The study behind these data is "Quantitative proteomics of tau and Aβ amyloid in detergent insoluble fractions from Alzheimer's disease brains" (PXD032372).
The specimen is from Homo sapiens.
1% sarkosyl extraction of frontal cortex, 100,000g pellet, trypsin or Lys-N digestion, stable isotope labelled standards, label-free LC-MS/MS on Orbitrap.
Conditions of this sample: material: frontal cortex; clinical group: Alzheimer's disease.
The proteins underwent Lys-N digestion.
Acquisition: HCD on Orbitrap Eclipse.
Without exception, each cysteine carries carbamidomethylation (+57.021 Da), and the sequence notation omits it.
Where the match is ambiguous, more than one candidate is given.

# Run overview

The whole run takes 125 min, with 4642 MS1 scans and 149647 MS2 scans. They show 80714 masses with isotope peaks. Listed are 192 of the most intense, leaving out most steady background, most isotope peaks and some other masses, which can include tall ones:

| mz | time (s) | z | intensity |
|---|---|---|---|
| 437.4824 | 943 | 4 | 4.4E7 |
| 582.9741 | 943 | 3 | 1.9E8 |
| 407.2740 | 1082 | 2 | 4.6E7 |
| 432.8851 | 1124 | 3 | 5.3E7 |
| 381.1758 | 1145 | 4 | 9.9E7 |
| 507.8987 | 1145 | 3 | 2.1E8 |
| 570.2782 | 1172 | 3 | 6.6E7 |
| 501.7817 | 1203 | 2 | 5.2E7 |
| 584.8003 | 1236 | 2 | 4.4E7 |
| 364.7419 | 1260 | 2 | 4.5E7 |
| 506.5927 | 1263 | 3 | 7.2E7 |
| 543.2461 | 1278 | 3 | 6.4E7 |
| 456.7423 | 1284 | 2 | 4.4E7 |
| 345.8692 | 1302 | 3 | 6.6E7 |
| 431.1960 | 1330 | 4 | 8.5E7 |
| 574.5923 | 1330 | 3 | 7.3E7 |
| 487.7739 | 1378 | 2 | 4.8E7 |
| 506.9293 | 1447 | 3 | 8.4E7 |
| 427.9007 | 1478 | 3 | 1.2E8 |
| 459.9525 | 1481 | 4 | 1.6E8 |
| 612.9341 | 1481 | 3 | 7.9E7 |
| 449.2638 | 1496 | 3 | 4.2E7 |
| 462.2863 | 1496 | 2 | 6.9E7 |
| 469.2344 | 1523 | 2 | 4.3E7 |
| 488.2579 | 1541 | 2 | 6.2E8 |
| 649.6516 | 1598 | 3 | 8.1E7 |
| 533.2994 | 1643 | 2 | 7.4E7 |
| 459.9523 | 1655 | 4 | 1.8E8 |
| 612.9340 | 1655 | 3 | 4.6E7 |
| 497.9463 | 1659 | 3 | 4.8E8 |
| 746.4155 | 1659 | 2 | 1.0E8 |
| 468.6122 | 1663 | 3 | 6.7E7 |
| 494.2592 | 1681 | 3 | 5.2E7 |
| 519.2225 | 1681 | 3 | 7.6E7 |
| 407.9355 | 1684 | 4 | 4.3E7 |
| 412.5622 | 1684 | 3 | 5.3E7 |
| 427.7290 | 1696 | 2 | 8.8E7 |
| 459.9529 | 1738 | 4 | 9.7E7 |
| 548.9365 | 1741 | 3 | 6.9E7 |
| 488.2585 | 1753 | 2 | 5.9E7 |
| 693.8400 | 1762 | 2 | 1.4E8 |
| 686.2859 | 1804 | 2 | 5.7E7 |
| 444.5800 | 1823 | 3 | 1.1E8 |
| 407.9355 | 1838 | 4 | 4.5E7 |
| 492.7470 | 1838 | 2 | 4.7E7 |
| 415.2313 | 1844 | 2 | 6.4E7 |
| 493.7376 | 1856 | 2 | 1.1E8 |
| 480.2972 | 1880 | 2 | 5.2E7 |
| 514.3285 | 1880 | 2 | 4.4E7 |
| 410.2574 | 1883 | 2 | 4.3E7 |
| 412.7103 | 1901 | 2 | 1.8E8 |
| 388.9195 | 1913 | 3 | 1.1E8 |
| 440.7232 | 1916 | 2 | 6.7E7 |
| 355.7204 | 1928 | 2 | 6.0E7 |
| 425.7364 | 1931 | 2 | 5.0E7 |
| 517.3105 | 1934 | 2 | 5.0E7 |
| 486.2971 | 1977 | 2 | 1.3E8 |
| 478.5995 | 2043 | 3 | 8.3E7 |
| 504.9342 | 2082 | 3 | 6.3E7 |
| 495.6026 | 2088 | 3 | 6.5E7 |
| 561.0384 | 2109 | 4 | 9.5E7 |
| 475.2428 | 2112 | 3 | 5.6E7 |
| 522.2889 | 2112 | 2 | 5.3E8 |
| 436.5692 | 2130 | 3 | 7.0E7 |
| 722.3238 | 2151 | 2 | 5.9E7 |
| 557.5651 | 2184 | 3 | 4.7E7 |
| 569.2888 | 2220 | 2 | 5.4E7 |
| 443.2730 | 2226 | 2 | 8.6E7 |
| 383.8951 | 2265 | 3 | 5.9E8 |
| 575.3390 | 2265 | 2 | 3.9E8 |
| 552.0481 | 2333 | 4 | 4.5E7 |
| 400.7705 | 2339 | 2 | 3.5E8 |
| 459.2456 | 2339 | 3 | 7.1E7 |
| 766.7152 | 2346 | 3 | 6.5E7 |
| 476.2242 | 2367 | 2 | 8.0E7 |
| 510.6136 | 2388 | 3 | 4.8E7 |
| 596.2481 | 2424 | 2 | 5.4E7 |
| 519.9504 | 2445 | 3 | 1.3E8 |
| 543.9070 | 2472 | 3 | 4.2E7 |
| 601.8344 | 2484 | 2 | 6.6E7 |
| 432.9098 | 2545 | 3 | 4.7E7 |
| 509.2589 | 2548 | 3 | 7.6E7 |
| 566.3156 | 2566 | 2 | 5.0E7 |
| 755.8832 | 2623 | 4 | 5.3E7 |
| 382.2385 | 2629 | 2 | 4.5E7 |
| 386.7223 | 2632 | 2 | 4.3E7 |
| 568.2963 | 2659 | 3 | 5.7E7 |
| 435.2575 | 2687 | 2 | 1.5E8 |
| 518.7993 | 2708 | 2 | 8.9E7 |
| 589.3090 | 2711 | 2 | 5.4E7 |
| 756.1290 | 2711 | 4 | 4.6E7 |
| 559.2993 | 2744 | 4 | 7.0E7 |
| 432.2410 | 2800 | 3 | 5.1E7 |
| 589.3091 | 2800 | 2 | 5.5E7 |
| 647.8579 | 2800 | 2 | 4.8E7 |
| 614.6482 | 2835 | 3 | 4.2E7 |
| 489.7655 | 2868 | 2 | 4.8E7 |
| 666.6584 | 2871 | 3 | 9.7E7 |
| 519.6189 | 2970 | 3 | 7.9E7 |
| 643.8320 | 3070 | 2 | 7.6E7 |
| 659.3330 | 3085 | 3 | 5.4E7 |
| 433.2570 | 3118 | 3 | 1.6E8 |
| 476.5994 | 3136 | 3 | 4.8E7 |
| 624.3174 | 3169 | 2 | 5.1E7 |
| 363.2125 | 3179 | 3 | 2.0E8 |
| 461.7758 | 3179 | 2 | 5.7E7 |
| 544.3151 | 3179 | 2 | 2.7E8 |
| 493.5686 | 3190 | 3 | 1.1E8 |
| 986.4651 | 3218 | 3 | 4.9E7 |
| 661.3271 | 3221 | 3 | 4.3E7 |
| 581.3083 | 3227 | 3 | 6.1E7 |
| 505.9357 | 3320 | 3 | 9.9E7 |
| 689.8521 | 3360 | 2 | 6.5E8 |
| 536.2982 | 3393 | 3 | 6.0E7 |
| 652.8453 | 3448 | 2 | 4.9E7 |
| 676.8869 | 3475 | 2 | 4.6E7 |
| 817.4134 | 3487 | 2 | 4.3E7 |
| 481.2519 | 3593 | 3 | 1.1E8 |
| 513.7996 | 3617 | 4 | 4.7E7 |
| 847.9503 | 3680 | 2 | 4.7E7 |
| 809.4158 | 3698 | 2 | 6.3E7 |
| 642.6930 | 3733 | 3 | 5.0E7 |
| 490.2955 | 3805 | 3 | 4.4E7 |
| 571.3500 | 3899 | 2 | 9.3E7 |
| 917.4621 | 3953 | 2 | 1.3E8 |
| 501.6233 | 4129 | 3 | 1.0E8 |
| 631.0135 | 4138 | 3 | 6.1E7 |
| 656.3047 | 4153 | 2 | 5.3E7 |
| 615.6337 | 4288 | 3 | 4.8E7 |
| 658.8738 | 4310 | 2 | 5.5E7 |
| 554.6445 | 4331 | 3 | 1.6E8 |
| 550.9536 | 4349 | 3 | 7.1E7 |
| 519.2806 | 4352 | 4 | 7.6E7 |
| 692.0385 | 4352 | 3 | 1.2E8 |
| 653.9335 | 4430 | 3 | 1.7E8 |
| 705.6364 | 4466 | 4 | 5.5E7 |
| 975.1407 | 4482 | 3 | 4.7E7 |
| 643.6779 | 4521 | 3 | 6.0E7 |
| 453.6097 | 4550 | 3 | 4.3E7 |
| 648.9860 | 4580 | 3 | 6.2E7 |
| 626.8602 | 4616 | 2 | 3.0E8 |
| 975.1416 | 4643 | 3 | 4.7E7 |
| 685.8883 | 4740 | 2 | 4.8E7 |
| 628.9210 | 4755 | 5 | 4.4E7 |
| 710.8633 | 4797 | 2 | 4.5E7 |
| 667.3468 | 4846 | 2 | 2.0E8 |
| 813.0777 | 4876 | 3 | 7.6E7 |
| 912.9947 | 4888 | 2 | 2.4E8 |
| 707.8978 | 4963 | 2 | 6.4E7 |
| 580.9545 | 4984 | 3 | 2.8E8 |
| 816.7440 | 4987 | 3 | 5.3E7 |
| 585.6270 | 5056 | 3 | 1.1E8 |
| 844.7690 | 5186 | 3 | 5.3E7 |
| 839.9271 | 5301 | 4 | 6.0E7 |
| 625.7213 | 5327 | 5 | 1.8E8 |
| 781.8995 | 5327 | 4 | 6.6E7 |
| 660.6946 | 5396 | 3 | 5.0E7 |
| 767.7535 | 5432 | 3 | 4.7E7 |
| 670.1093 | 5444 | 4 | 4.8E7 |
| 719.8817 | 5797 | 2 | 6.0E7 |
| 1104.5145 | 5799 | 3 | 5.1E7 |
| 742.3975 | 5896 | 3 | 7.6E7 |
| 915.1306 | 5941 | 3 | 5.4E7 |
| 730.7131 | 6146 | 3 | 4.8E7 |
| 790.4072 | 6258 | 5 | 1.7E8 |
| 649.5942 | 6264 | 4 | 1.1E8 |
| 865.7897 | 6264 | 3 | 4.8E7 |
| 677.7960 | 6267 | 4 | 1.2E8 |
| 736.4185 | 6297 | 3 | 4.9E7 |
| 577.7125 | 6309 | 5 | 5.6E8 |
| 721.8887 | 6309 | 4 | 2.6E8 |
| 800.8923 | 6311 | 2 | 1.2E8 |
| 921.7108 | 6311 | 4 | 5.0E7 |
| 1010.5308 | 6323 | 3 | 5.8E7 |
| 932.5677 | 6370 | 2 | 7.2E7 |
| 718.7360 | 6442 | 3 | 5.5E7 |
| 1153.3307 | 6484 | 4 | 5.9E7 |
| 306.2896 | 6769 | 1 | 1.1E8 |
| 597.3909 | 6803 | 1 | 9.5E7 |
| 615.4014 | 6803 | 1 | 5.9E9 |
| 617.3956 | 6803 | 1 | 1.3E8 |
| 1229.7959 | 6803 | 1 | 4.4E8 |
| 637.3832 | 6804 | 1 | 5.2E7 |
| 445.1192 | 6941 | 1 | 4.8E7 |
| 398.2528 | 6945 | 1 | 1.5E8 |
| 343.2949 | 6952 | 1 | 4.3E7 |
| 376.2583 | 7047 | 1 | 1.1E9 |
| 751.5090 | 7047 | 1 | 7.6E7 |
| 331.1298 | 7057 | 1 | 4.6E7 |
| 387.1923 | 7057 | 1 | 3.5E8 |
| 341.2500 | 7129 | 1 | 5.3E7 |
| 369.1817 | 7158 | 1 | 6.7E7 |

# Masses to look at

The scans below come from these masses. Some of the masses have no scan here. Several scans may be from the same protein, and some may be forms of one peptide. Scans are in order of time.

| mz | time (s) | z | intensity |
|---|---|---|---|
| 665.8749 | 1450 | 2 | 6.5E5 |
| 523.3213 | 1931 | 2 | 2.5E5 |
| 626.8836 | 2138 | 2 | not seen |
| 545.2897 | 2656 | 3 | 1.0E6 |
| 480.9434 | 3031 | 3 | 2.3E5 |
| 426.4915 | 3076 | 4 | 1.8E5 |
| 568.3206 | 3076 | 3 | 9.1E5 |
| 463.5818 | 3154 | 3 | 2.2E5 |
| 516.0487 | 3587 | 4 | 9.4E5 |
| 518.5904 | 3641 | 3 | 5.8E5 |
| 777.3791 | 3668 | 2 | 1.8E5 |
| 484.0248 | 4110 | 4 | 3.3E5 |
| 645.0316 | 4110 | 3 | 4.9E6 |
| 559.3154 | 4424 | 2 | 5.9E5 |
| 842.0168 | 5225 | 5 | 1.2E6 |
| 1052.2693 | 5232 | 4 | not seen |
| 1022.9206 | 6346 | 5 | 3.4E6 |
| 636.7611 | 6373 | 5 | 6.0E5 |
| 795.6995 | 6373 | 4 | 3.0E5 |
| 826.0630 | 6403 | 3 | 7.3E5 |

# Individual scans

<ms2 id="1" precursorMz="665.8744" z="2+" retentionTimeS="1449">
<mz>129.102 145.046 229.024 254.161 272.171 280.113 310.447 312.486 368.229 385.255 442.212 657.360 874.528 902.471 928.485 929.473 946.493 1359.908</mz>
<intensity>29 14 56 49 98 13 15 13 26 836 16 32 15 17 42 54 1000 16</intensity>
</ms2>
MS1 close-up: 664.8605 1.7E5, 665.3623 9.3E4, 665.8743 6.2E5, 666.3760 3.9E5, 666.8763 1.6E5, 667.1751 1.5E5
Top hit: KSTGLRTSDPRL, 0.60; alternatively another sequence or form, 0.40
From: Glutaminase kidney isoform, mitochondrial (GLS, O94925), if the peptide is right
Assignments: 254.161 [int. PR], 368.229 [y3-NH3], 385.255 [y3], 657.360 [prec-NH3(2+)], 928.485 [b9-H2O], 929.473 [b9-NH3], 946.493 [b9]

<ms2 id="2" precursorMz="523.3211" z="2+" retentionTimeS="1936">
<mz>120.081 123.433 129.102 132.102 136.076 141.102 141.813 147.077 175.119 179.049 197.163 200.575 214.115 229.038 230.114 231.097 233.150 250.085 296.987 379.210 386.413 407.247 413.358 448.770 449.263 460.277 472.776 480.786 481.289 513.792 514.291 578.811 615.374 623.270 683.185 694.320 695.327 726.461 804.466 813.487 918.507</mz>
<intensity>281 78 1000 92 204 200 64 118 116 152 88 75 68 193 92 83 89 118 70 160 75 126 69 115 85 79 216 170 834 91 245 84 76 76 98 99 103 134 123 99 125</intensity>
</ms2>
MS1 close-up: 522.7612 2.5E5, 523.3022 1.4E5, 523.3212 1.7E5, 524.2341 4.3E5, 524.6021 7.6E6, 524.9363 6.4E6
Top hit: KIRTLNSTL, 0.85; alternatively another sequence or form, 0.15
From: Interactor protein for cytohesin exchange factors 1 (IPCEF1, Q8WWN9) (or a close relative)
Assignments: 132.102 [y1], 233.150 [y2], 407.247 [b7(2+)], 448.770 [b8-H2O(2+)], 449.263 [b8-NH3(2+)], 726.461 [b6], 804.466 [y7], 813.487 [b7]

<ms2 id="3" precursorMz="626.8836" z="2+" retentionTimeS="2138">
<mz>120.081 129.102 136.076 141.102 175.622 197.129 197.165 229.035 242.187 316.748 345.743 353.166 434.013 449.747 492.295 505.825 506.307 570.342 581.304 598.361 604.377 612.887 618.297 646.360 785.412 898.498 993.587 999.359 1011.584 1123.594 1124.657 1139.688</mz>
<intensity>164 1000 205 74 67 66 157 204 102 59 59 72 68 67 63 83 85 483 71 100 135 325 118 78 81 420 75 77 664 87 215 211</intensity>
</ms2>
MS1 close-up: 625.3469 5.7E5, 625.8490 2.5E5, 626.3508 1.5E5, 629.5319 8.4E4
Top hit: no confident match

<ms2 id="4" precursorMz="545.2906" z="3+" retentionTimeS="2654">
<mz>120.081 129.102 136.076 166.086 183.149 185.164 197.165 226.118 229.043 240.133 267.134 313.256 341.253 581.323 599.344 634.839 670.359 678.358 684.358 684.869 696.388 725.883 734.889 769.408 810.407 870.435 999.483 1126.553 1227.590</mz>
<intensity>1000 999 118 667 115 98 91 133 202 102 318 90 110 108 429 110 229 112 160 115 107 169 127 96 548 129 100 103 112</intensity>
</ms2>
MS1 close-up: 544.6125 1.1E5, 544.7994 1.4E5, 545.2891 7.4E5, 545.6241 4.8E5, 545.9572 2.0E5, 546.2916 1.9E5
Top hit: KIVEEPQSNRSVTF, 0.99
From: Serine/threonine-protein kinase OSR1 (OXSR1, O95747)
Assignments: 120.081 [immonium F], 166.086 [y1], 226.118 [int. PQ], 267.134 [y2], 313.256 [a3], 341.253 [b3], 581.323 [b5-H2O], 599.344 [b5], 634.839 [b11(2+)], 684.358 [b12(2+)], 696.388 [b6], 725.883 [b13-H2O(2+)], 734.889 [b13(2+)], 810.407 [y7]

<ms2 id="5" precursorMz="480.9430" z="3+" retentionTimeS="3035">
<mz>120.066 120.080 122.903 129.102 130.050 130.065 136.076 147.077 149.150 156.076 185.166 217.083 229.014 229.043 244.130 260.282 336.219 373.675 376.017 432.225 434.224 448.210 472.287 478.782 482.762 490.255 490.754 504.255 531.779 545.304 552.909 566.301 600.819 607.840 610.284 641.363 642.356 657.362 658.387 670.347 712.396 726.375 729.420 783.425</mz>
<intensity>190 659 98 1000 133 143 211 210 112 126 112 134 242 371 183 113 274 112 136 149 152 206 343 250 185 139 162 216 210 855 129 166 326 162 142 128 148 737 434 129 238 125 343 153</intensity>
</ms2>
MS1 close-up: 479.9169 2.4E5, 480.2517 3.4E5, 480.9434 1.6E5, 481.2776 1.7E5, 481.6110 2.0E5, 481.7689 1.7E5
Top hit: KIINDGAAILRQE, 0.90
From: Serine/threonine-protein phosphatase 2B catalytic subunit gamma isoform (PPP3CC, P48454)
Assignments: 130.050 [y1-H2O], 432.225 [y3], 545.304 [y4], 641.363 [b6], 658.387 [y5], 712.396 [b7], 729.420 [y6], 783.425 [b8]

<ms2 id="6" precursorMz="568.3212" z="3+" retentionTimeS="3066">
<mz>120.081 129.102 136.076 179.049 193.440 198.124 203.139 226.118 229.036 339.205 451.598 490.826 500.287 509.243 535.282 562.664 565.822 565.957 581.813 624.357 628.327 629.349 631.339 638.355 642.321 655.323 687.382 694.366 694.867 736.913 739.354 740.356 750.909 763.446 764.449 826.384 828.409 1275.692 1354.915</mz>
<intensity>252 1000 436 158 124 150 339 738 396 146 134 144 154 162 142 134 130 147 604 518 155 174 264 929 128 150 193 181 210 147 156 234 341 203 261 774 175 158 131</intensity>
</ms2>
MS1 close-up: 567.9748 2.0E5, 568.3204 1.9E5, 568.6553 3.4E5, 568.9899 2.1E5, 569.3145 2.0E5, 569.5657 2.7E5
Top hit: KKQSGGKVADYIPQLA, 0.90
From: Glutaminase kidney isoform, mitochondrial (GLS, O94925)
Assignments: 129.102 [b2(2+)], 136.076 [immonium Y], 203.139 [y2], 581.813 [b11(2+)], 629.349 [b12-H2O(2+)], 638.355 [b12(2+)], 750.909 [b14(2+)], 1275.692 [b12]

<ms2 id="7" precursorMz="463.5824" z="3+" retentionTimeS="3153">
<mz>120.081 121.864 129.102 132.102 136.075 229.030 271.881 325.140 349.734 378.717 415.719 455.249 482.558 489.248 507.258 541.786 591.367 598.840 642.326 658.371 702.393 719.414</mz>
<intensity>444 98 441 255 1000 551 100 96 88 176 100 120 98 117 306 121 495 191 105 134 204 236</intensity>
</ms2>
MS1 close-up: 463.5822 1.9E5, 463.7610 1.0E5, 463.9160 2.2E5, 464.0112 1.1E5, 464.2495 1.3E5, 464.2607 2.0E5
Top hit: KTYGGYQGRVFL, 0.90
From: Hyaluronan and proteoglycan link protein 1 (HAPLN1, P10915)
Assignments: 120.081 [immonium F], 132.102 [y1], 136.075 [immonium Y], 489.248 [b5-H2O], 507.258 [b5], 591.367 [y5], 702.393 [y6-NH3], 719.414 [y6]

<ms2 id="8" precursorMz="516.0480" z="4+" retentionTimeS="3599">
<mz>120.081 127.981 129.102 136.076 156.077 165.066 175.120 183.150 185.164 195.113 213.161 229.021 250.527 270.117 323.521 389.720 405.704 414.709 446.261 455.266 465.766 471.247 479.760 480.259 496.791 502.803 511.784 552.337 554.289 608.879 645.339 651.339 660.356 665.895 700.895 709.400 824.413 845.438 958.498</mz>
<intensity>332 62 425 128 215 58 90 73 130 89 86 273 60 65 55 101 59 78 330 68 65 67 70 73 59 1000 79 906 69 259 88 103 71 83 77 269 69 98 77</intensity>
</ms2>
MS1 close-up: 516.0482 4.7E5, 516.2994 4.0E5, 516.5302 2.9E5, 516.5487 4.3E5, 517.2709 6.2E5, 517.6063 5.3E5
Top hit: KKCVQSNIVLLTQAFRR, 0.99
From: Glutaminase kidney isoform, mitochondrial (GLS, O94925)
Assignments: 120.081 [immonium F], 129.102 [b2(2+)], 175.120 [y1], 185.164 [int. IV-CO], 213.161 [int. IV], 389.720 [y6(2+)], 414.709 [b7-NH3(2+)], 446.261 [y7(2+)], 471.247 [b8-NH3(2+)], 479.760 [b8(2+)], 480.259 [b8(2+) 13C], 502.803 [y8(2+)], 552.337 [y9(2+)], 608.879 [y10(2+)], 660.356 [y5-NH3], 665.895 [y11(2+)], 700.895 [y12-NH3(2+)], 845.438 [b7]

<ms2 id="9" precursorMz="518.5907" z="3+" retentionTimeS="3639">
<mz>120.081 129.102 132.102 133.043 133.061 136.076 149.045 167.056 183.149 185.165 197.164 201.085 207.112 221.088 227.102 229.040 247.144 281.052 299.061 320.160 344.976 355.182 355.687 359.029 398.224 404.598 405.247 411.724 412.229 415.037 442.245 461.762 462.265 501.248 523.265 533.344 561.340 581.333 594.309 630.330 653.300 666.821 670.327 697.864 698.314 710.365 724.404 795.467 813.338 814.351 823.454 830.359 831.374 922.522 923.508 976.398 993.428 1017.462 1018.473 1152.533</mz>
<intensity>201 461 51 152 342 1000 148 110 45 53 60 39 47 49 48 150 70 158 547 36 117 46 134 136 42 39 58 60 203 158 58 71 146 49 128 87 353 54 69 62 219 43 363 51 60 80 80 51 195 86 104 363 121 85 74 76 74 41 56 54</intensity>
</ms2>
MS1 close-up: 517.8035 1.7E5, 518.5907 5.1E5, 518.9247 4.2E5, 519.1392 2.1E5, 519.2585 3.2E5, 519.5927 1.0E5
Top hit: KLYGVYCFRAYN, 0.99
From: Hyaluronan and proteoglycan link protein 1 (HAPLN1, P10915)
Assignments: 120.081 [immonium F], 133.043 [immonium C(cam)], 133.061 [y1], 136.076 [immonium Y], 320.160 [int. YGV], 405.247 [b3], 462.265 [b4], 523.265 [y4], 533.344 [a5], 561.340 [b5], 594.309 [b9(2+)], 653.300 [y5-NH3], 670.327 [y5], 724.404 [b6], 813.338 [y6-NH3], 830.359 [y6], 976.398 [y7-NH3], 993.428 [y7]

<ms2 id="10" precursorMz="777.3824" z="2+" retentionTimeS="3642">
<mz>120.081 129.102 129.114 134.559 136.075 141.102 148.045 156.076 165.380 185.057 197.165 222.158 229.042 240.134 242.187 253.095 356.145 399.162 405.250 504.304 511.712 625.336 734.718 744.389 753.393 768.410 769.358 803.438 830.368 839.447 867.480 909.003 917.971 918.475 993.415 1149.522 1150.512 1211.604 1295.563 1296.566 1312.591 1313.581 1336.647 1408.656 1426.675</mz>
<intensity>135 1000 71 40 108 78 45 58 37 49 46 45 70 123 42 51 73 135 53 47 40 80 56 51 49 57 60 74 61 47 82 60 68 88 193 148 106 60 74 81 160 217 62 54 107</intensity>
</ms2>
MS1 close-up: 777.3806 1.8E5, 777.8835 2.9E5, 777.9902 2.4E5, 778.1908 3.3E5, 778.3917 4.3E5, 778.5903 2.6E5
The same neutral mass as scan 9, in a different charge state and at about the same time. The peaks in common include scan 9's b3, y6 and y7.
Top hit: KLYGVYCFRAYN, 0.90
From: Hyaluronan and proteoglycan link protein 1 (HAPLN1, P10915)
Assignments: 120.081 [immonium F], 129.114 [immonium R], 136.075 [immonium Y], 242.187 [b2], 405.250 [b3], 830.368 [y6], 993.415 [y7], 1149.522 [y9], 1295.563 [y10-NH3], 1296.566 [y10-NH3 13C], 1312.591 [y10], 1408.656 [y11-NH3]

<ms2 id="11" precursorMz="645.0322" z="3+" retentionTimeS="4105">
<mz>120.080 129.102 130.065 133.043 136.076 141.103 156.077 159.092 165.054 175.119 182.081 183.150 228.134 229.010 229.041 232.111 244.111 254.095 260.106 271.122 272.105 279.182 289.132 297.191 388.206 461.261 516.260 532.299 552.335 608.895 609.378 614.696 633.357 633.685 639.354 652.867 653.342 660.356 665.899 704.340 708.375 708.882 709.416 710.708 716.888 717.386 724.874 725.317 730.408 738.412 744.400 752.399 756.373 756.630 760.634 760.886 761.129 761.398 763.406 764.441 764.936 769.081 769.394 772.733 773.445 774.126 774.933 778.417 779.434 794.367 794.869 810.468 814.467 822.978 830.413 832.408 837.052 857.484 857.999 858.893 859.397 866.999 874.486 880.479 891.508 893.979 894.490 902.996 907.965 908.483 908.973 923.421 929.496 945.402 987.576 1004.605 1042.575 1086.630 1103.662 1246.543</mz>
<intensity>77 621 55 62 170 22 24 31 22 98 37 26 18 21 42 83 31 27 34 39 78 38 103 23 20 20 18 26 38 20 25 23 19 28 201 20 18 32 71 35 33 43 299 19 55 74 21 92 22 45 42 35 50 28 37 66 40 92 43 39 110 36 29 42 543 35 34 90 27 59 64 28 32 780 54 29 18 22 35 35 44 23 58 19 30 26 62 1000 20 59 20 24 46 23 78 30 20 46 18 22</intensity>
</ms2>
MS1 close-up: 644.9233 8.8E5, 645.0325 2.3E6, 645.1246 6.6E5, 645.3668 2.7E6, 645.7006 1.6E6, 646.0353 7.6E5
Relative to scan 8, the neutral mass is about 128.09 Da lighter. Shared peaks include that scan's y1, y9(2+) and y11(2+).
Top hit: KCVQSNIVLLTQAFRR, 0.99
From: Glutaminase kidney isoform, mitochondrial (GLS, O94925)
Assignments: 120.080 [immonium F], 133.043 [immonium C(cam)], 175.119 [y1], 228.134 [int. VQ], 232.111 [int. CV-CO], 260.106 [int. CV], 271.122 [b2-H2O], 272.105 [b2-NH3], 289.132 [b2], 388.206 [b3], 461.261 [y3-NH3], 516.260 [b4], 532.299 [y4-NH3], 552.335 [y9(2+)], 639.354 [prec-NH3(3+)], 660.356 [y5-NH3], 665.899 [y11(2+)], 709.416 [y12(2+)], 761.398 [y6-NH3], 764.441 [y13-H2O(2+)], 764.936 [y13-NH3(2+)], 773.445 [y13(2+)], 778.417 [y6], 814.467 [y14-NH3(2+)], 822.978 [y14(2+)], 830.413 [b7], 874.486 [y7-NH3], 891.508 [y7], 893.979 [y15-H2O(2+)], 894.490 [y15-NH3(2+)], 902.996 [y15(2+)], 929.496 [b8], 987.576 [y8-NH3], 1004.605 [y8], 1042.575 [b9], 1086.630 [y9-NH3], 1103.662 [y9]

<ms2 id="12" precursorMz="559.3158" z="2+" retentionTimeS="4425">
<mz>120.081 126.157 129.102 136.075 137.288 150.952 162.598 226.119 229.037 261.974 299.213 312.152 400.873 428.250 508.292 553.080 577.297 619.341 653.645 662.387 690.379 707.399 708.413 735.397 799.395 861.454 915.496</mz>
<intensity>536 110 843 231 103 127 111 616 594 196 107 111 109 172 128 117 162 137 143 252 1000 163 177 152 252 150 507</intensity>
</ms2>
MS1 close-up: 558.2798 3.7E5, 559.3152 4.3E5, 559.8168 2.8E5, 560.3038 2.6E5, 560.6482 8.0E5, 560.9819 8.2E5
Top hit: KVADYIPQLA, 0.90
From: Glutaminase kidney isoform, mitochondrial (GLS, O94925)
Assignments: 136.075 [immonium Y], 299.213 [b3], 428.250 [y4], 577.297 [b5], 662.387 [a6], 690.379 [b6], 915.496 [b8]

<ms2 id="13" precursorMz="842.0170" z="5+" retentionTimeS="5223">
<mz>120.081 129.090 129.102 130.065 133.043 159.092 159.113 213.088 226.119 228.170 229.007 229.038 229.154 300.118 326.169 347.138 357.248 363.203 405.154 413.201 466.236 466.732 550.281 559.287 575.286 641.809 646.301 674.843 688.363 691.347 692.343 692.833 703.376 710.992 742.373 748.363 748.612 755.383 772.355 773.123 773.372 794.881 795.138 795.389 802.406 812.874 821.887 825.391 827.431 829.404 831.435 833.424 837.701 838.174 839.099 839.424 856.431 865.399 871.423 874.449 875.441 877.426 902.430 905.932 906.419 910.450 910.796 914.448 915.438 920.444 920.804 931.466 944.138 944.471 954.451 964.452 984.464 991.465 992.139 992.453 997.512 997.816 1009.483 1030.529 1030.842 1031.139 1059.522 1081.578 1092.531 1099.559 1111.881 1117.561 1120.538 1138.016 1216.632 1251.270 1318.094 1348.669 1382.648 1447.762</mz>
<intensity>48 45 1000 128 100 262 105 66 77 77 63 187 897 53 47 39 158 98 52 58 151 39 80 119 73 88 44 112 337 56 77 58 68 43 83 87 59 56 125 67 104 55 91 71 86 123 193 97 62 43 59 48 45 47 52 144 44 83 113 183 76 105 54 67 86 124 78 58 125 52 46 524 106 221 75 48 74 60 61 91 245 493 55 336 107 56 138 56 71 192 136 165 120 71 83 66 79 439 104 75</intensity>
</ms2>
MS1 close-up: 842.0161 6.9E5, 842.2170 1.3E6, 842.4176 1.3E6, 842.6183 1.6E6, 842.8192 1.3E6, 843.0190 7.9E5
Top hit: KFSPDLWGVSVCTVDGQRHSTGDTKVPFCLQSCVKPL, 0.99
From: Glutaminase kidney isoform, mitochondrial (GLS, O94925)
Assignments: 120.081 [immonium F], 133.043 [immonium C(cam)], 159.092 [immonium W], 213.088 [int. PD], 228.170 [int. KV], 229.154 [y2], 300.118 [int. SPD], 326.169 [int. PDL], 347.138 [int. SVC], 357.248 [y3], 363.203 [b3], 413.201 [int. SPDL], 466.236 [b8(2+)], 550.281 [b10-H2O(2+)], 559.287 [b10(2+)], 575.286 [b5], 646.301 [int. PFCLQ], 674.843 [y11(2+)], 688.363 [b6], 703.376 [y6], 831.435 [y7], 839.099 [y22(3+)], 856.431 [b7-H2O], 874.449 [b7], 877.426 [y23(3+)], 910.450 [y24(3+)], 914.448 [b8-NH3], 920.444 [b25(3+)], 931.466 [b8], 944.138 [y25(3+)], 944.471 [y25(3+) 13C], 1030.529 [b9], 1059.522 [y28(3+)], 1092.531 [y29(3+)], 1099.559 [b10-H2O], 1117.561 [b10], 1120.538 [b20-NH3(2+)], 1216.632 [b11], 1348.669 [y11], 1447.762 [y12]

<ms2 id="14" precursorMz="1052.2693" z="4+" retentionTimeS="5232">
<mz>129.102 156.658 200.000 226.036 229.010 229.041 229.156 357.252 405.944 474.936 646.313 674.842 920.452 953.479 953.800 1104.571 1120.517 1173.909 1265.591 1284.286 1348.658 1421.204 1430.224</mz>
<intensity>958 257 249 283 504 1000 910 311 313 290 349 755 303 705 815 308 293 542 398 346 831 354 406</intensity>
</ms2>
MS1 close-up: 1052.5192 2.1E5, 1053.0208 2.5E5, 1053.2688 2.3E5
The same neutral mass as scan 13, in a different charge state and at about the same time. Shared peaks include that scan's b25(3+), y2, y3, y11 and y11(2+).
Top hit: KFSPDLWGVSVCTVDGQRHSTGDTKVPFCLQSCVKPL, 0.60; alternatively another sequence or form, 0.40
From: Glutaminase kidney isoform, mitochondrial (GLS, O94925), if the peptide is right
Assignments: 229.156 [y2], 357.252 [y3], 674.842 [y11(2+)], 920.452 [b25(3+)], 953.479 [b26(3+)], 1104.571 [y9], 1120.517 [b20-NH3(2+)], 1265.591 [b23(2+)], 1348.658 [y11], 1421.204 [b26-NH3(2+)]

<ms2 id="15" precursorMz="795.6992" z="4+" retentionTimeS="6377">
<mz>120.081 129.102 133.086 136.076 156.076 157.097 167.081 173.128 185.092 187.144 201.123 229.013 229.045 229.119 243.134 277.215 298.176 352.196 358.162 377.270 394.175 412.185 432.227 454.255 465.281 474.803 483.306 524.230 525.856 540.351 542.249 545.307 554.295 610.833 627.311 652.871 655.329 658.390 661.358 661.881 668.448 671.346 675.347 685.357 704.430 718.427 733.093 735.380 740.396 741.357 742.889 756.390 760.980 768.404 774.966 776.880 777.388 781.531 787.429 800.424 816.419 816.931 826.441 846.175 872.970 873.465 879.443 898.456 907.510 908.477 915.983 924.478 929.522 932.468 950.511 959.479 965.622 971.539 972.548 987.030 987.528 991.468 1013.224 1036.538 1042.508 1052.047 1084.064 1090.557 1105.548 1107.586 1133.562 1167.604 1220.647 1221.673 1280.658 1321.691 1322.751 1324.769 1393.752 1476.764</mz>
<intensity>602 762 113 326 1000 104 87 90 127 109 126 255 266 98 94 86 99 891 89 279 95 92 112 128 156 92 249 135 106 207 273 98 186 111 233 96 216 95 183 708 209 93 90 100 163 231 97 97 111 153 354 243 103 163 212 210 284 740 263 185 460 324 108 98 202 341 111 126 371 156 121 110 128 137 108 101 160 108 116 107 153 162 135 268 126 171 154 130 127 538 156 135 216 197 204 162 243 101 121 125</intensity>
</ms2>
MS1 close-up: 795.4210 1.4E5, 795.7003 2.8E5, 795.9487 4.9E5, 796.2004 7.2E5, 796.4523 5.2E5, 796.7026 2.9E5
Top hit: KIKQGLLPSLEDLLFYTIAEGQEKIPVH, 0.99
From: Glutaminase kidney isoform, mitochondrial (GLS, O94925)
Assignments: 120.081 [immonium F], 136.076 [immonium Y], 156.076 [y1], 157.097 [int. PS-CO], 167.081 [int. PS-H2O], 173.128 [int. SL-CO], 185.092 [int. PS], 201.123 [int. SL], 229.119 [int. DL], 243.134 [int. LE], 298.176 [int. LPS], 352.196 [y3], 358.162 [int. LED], 394.175 [int. FYT-H2O], 412.185 [int. FYT], 454.255 [y8(2+)], 465.281 [y4], 474.803 [b9-NH3(2+)], 483.306 [b9(2+)], 542.249 [int. PSLED], 554.295 [y10(2+)], 610.833 [y11(2+)], 652.871 [b12-H2O(2+)], 655.329 [int. PSLEDL], 661.358 [y12(2+)], 661.881 [b12(2+)], 668.448 [b6], 718.427 [b13(2+)], 742.889 [y13(2+)], 774.966 [b14(2+)], 781.531 [b7], 800.424 [y21(3+)], 816.419 [y14(2+)], 872.970 [y15(2+)], 873.465 [y15(2+) 13C], 907.510 [y8], 929.522 [y16(2+)], 965.622 [b9], 971.539 [b17-H2O(2+)], 987.030 [y17(2+)], 987.528 [y17(2+) 13C], 1036.538 [y9], 1090.557 [y10-NH3], 1107.586 [y10], 1220.647 [y11], 1321.691 [y12], 1322.751 [b12]

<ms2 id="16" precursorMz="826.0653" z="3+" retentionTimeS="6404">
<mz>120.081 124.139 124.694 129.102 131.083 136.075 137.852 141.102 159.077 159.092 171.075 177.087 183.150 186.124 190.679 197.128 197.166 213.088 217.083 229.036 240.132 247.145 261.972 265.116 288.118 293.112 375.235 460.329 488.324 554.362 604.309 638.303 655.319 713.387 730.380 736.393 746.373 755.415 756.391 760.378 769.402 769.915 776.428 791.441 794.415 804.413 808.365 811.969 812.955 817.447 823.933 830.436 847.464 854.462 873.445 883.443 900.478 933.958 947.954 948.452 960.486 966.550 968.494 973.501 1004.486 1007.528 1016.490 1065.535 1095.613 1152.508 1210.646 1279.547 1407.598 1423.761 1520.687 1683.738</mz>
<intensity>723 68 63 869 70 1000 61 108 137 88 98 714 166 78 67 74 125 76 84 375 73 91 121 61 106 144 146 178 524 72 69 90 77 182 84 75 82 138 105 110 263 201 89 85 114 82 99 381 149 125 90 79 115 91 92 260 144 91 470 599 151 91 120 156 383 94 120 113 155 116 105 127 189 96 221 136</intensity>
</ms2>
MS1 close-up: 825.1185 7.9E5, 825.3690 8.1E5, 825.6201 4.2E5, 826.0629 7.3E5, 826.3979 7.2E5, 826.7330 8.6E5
Top hit: KFVIPDFMSFTSHIDELYESA, 0.90
From: Glutaminase kidney isoform, mitochondrial (GLS, O94925)
Assignments: 120.081 [immonium F], 136.075 [immonium Y], 159.077 [y2-H2O], 177.087 [y2], 288.118 [y3-H2O], 375.235 [b3], 460.329 [a4], 488.324 [b4], 760.378 [b13-H2O(2+)], 830.436 [b7-NH3], 847.464 [b7], 883.443 [b15(2+)], 947.954 [b16(2+)], 948.452 [b16(2+) 13C], 960.486 [b8-H2O], 1004.486 [b17(2+)], 1065.535 [b9], 1520.687 [b13-NH3]

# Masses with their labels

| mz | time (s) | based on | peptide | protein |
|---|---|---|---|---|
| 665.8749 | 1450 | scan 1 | KSTGLRTSDPRL (uncertain) | GLS, if the peptide is right |
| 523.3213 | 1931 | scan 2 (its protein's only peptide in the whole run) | KIRTLNSTL | IPCEF1 (or a close relative) (rests on one peptide) |
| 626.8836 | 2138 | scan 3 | unknown | - |
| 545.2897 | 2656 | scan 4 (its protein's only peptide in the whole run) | KIVEEPQSNRSVTF | OXSR1 (rests on one peptide) |
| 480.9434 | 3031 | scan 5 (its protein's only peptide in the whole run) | KIINDGAAILRQE | PPP3CC (rests on one peptide) |
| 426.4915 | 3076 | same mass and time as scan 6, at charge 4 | KKQSGGKVADYIPQLA | GLS |
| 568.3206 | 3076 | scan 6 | KKQSGGKVADYIPQLA | GLS |
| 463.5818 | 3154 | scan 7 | KTYGGYQGRVFL | HAPLN1 |
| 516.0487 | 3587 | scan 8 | KKCVQSNIVLLTQAFRR | GLS |
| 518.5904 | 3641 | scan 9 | KLYGVYCFRAYN | HAPLN1 |
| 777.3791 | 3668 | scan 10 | KLYGVYCFRAYN | HAPLN1 |
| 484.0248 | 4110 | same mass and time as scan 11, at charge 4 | KCVQSNIVLLTQAFRR | GLS |
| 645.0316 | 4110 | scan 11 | KCVQSNIVLLTQAFRR | GLS |
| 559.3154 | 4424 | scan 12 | KVADYIPQLA | GLS |
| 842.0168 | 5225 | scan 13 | KFSPDLWGVSVCTVDGQRHSTGDTKVPFCLQSCVKPL | GLS |
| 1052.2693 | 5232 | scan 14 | KFSPDLWGVSVCTVDGQRHSTGDTKVPFCLQSCVKPL (uncertain) | GLS, if the peptide is right |
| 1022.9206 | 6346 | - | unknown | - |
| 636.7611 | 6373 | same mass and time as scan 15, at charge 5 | KIKQGLLPSLEDLLFYTIAEGQEKIPVH | GLS |
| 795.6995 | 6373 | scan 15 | KIKQGLLPSLEDLLFYTIAEGQEKIPVH | GLS |
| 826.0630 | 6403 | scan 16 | KFVIPDFMSFTSHIDELYESA | GLS |

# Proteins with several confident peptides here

- Scans 6, 8, 11, 12, 13, 15 and 16: 7 peptides of Glutaminase kidney isoform, mitochondrial (GLS, O94925). These scans cover residues 130-157 and 201-291 of its 669 residues. Scans 1 and 14 may belong here too.
- Scans 7, 9 and 10: 2 peptides of Hyaluronan and proteoglycan link protein 1 (HAPLN1, P10915). These scans cover residues 103-114 and 343-354 of its 354 residues.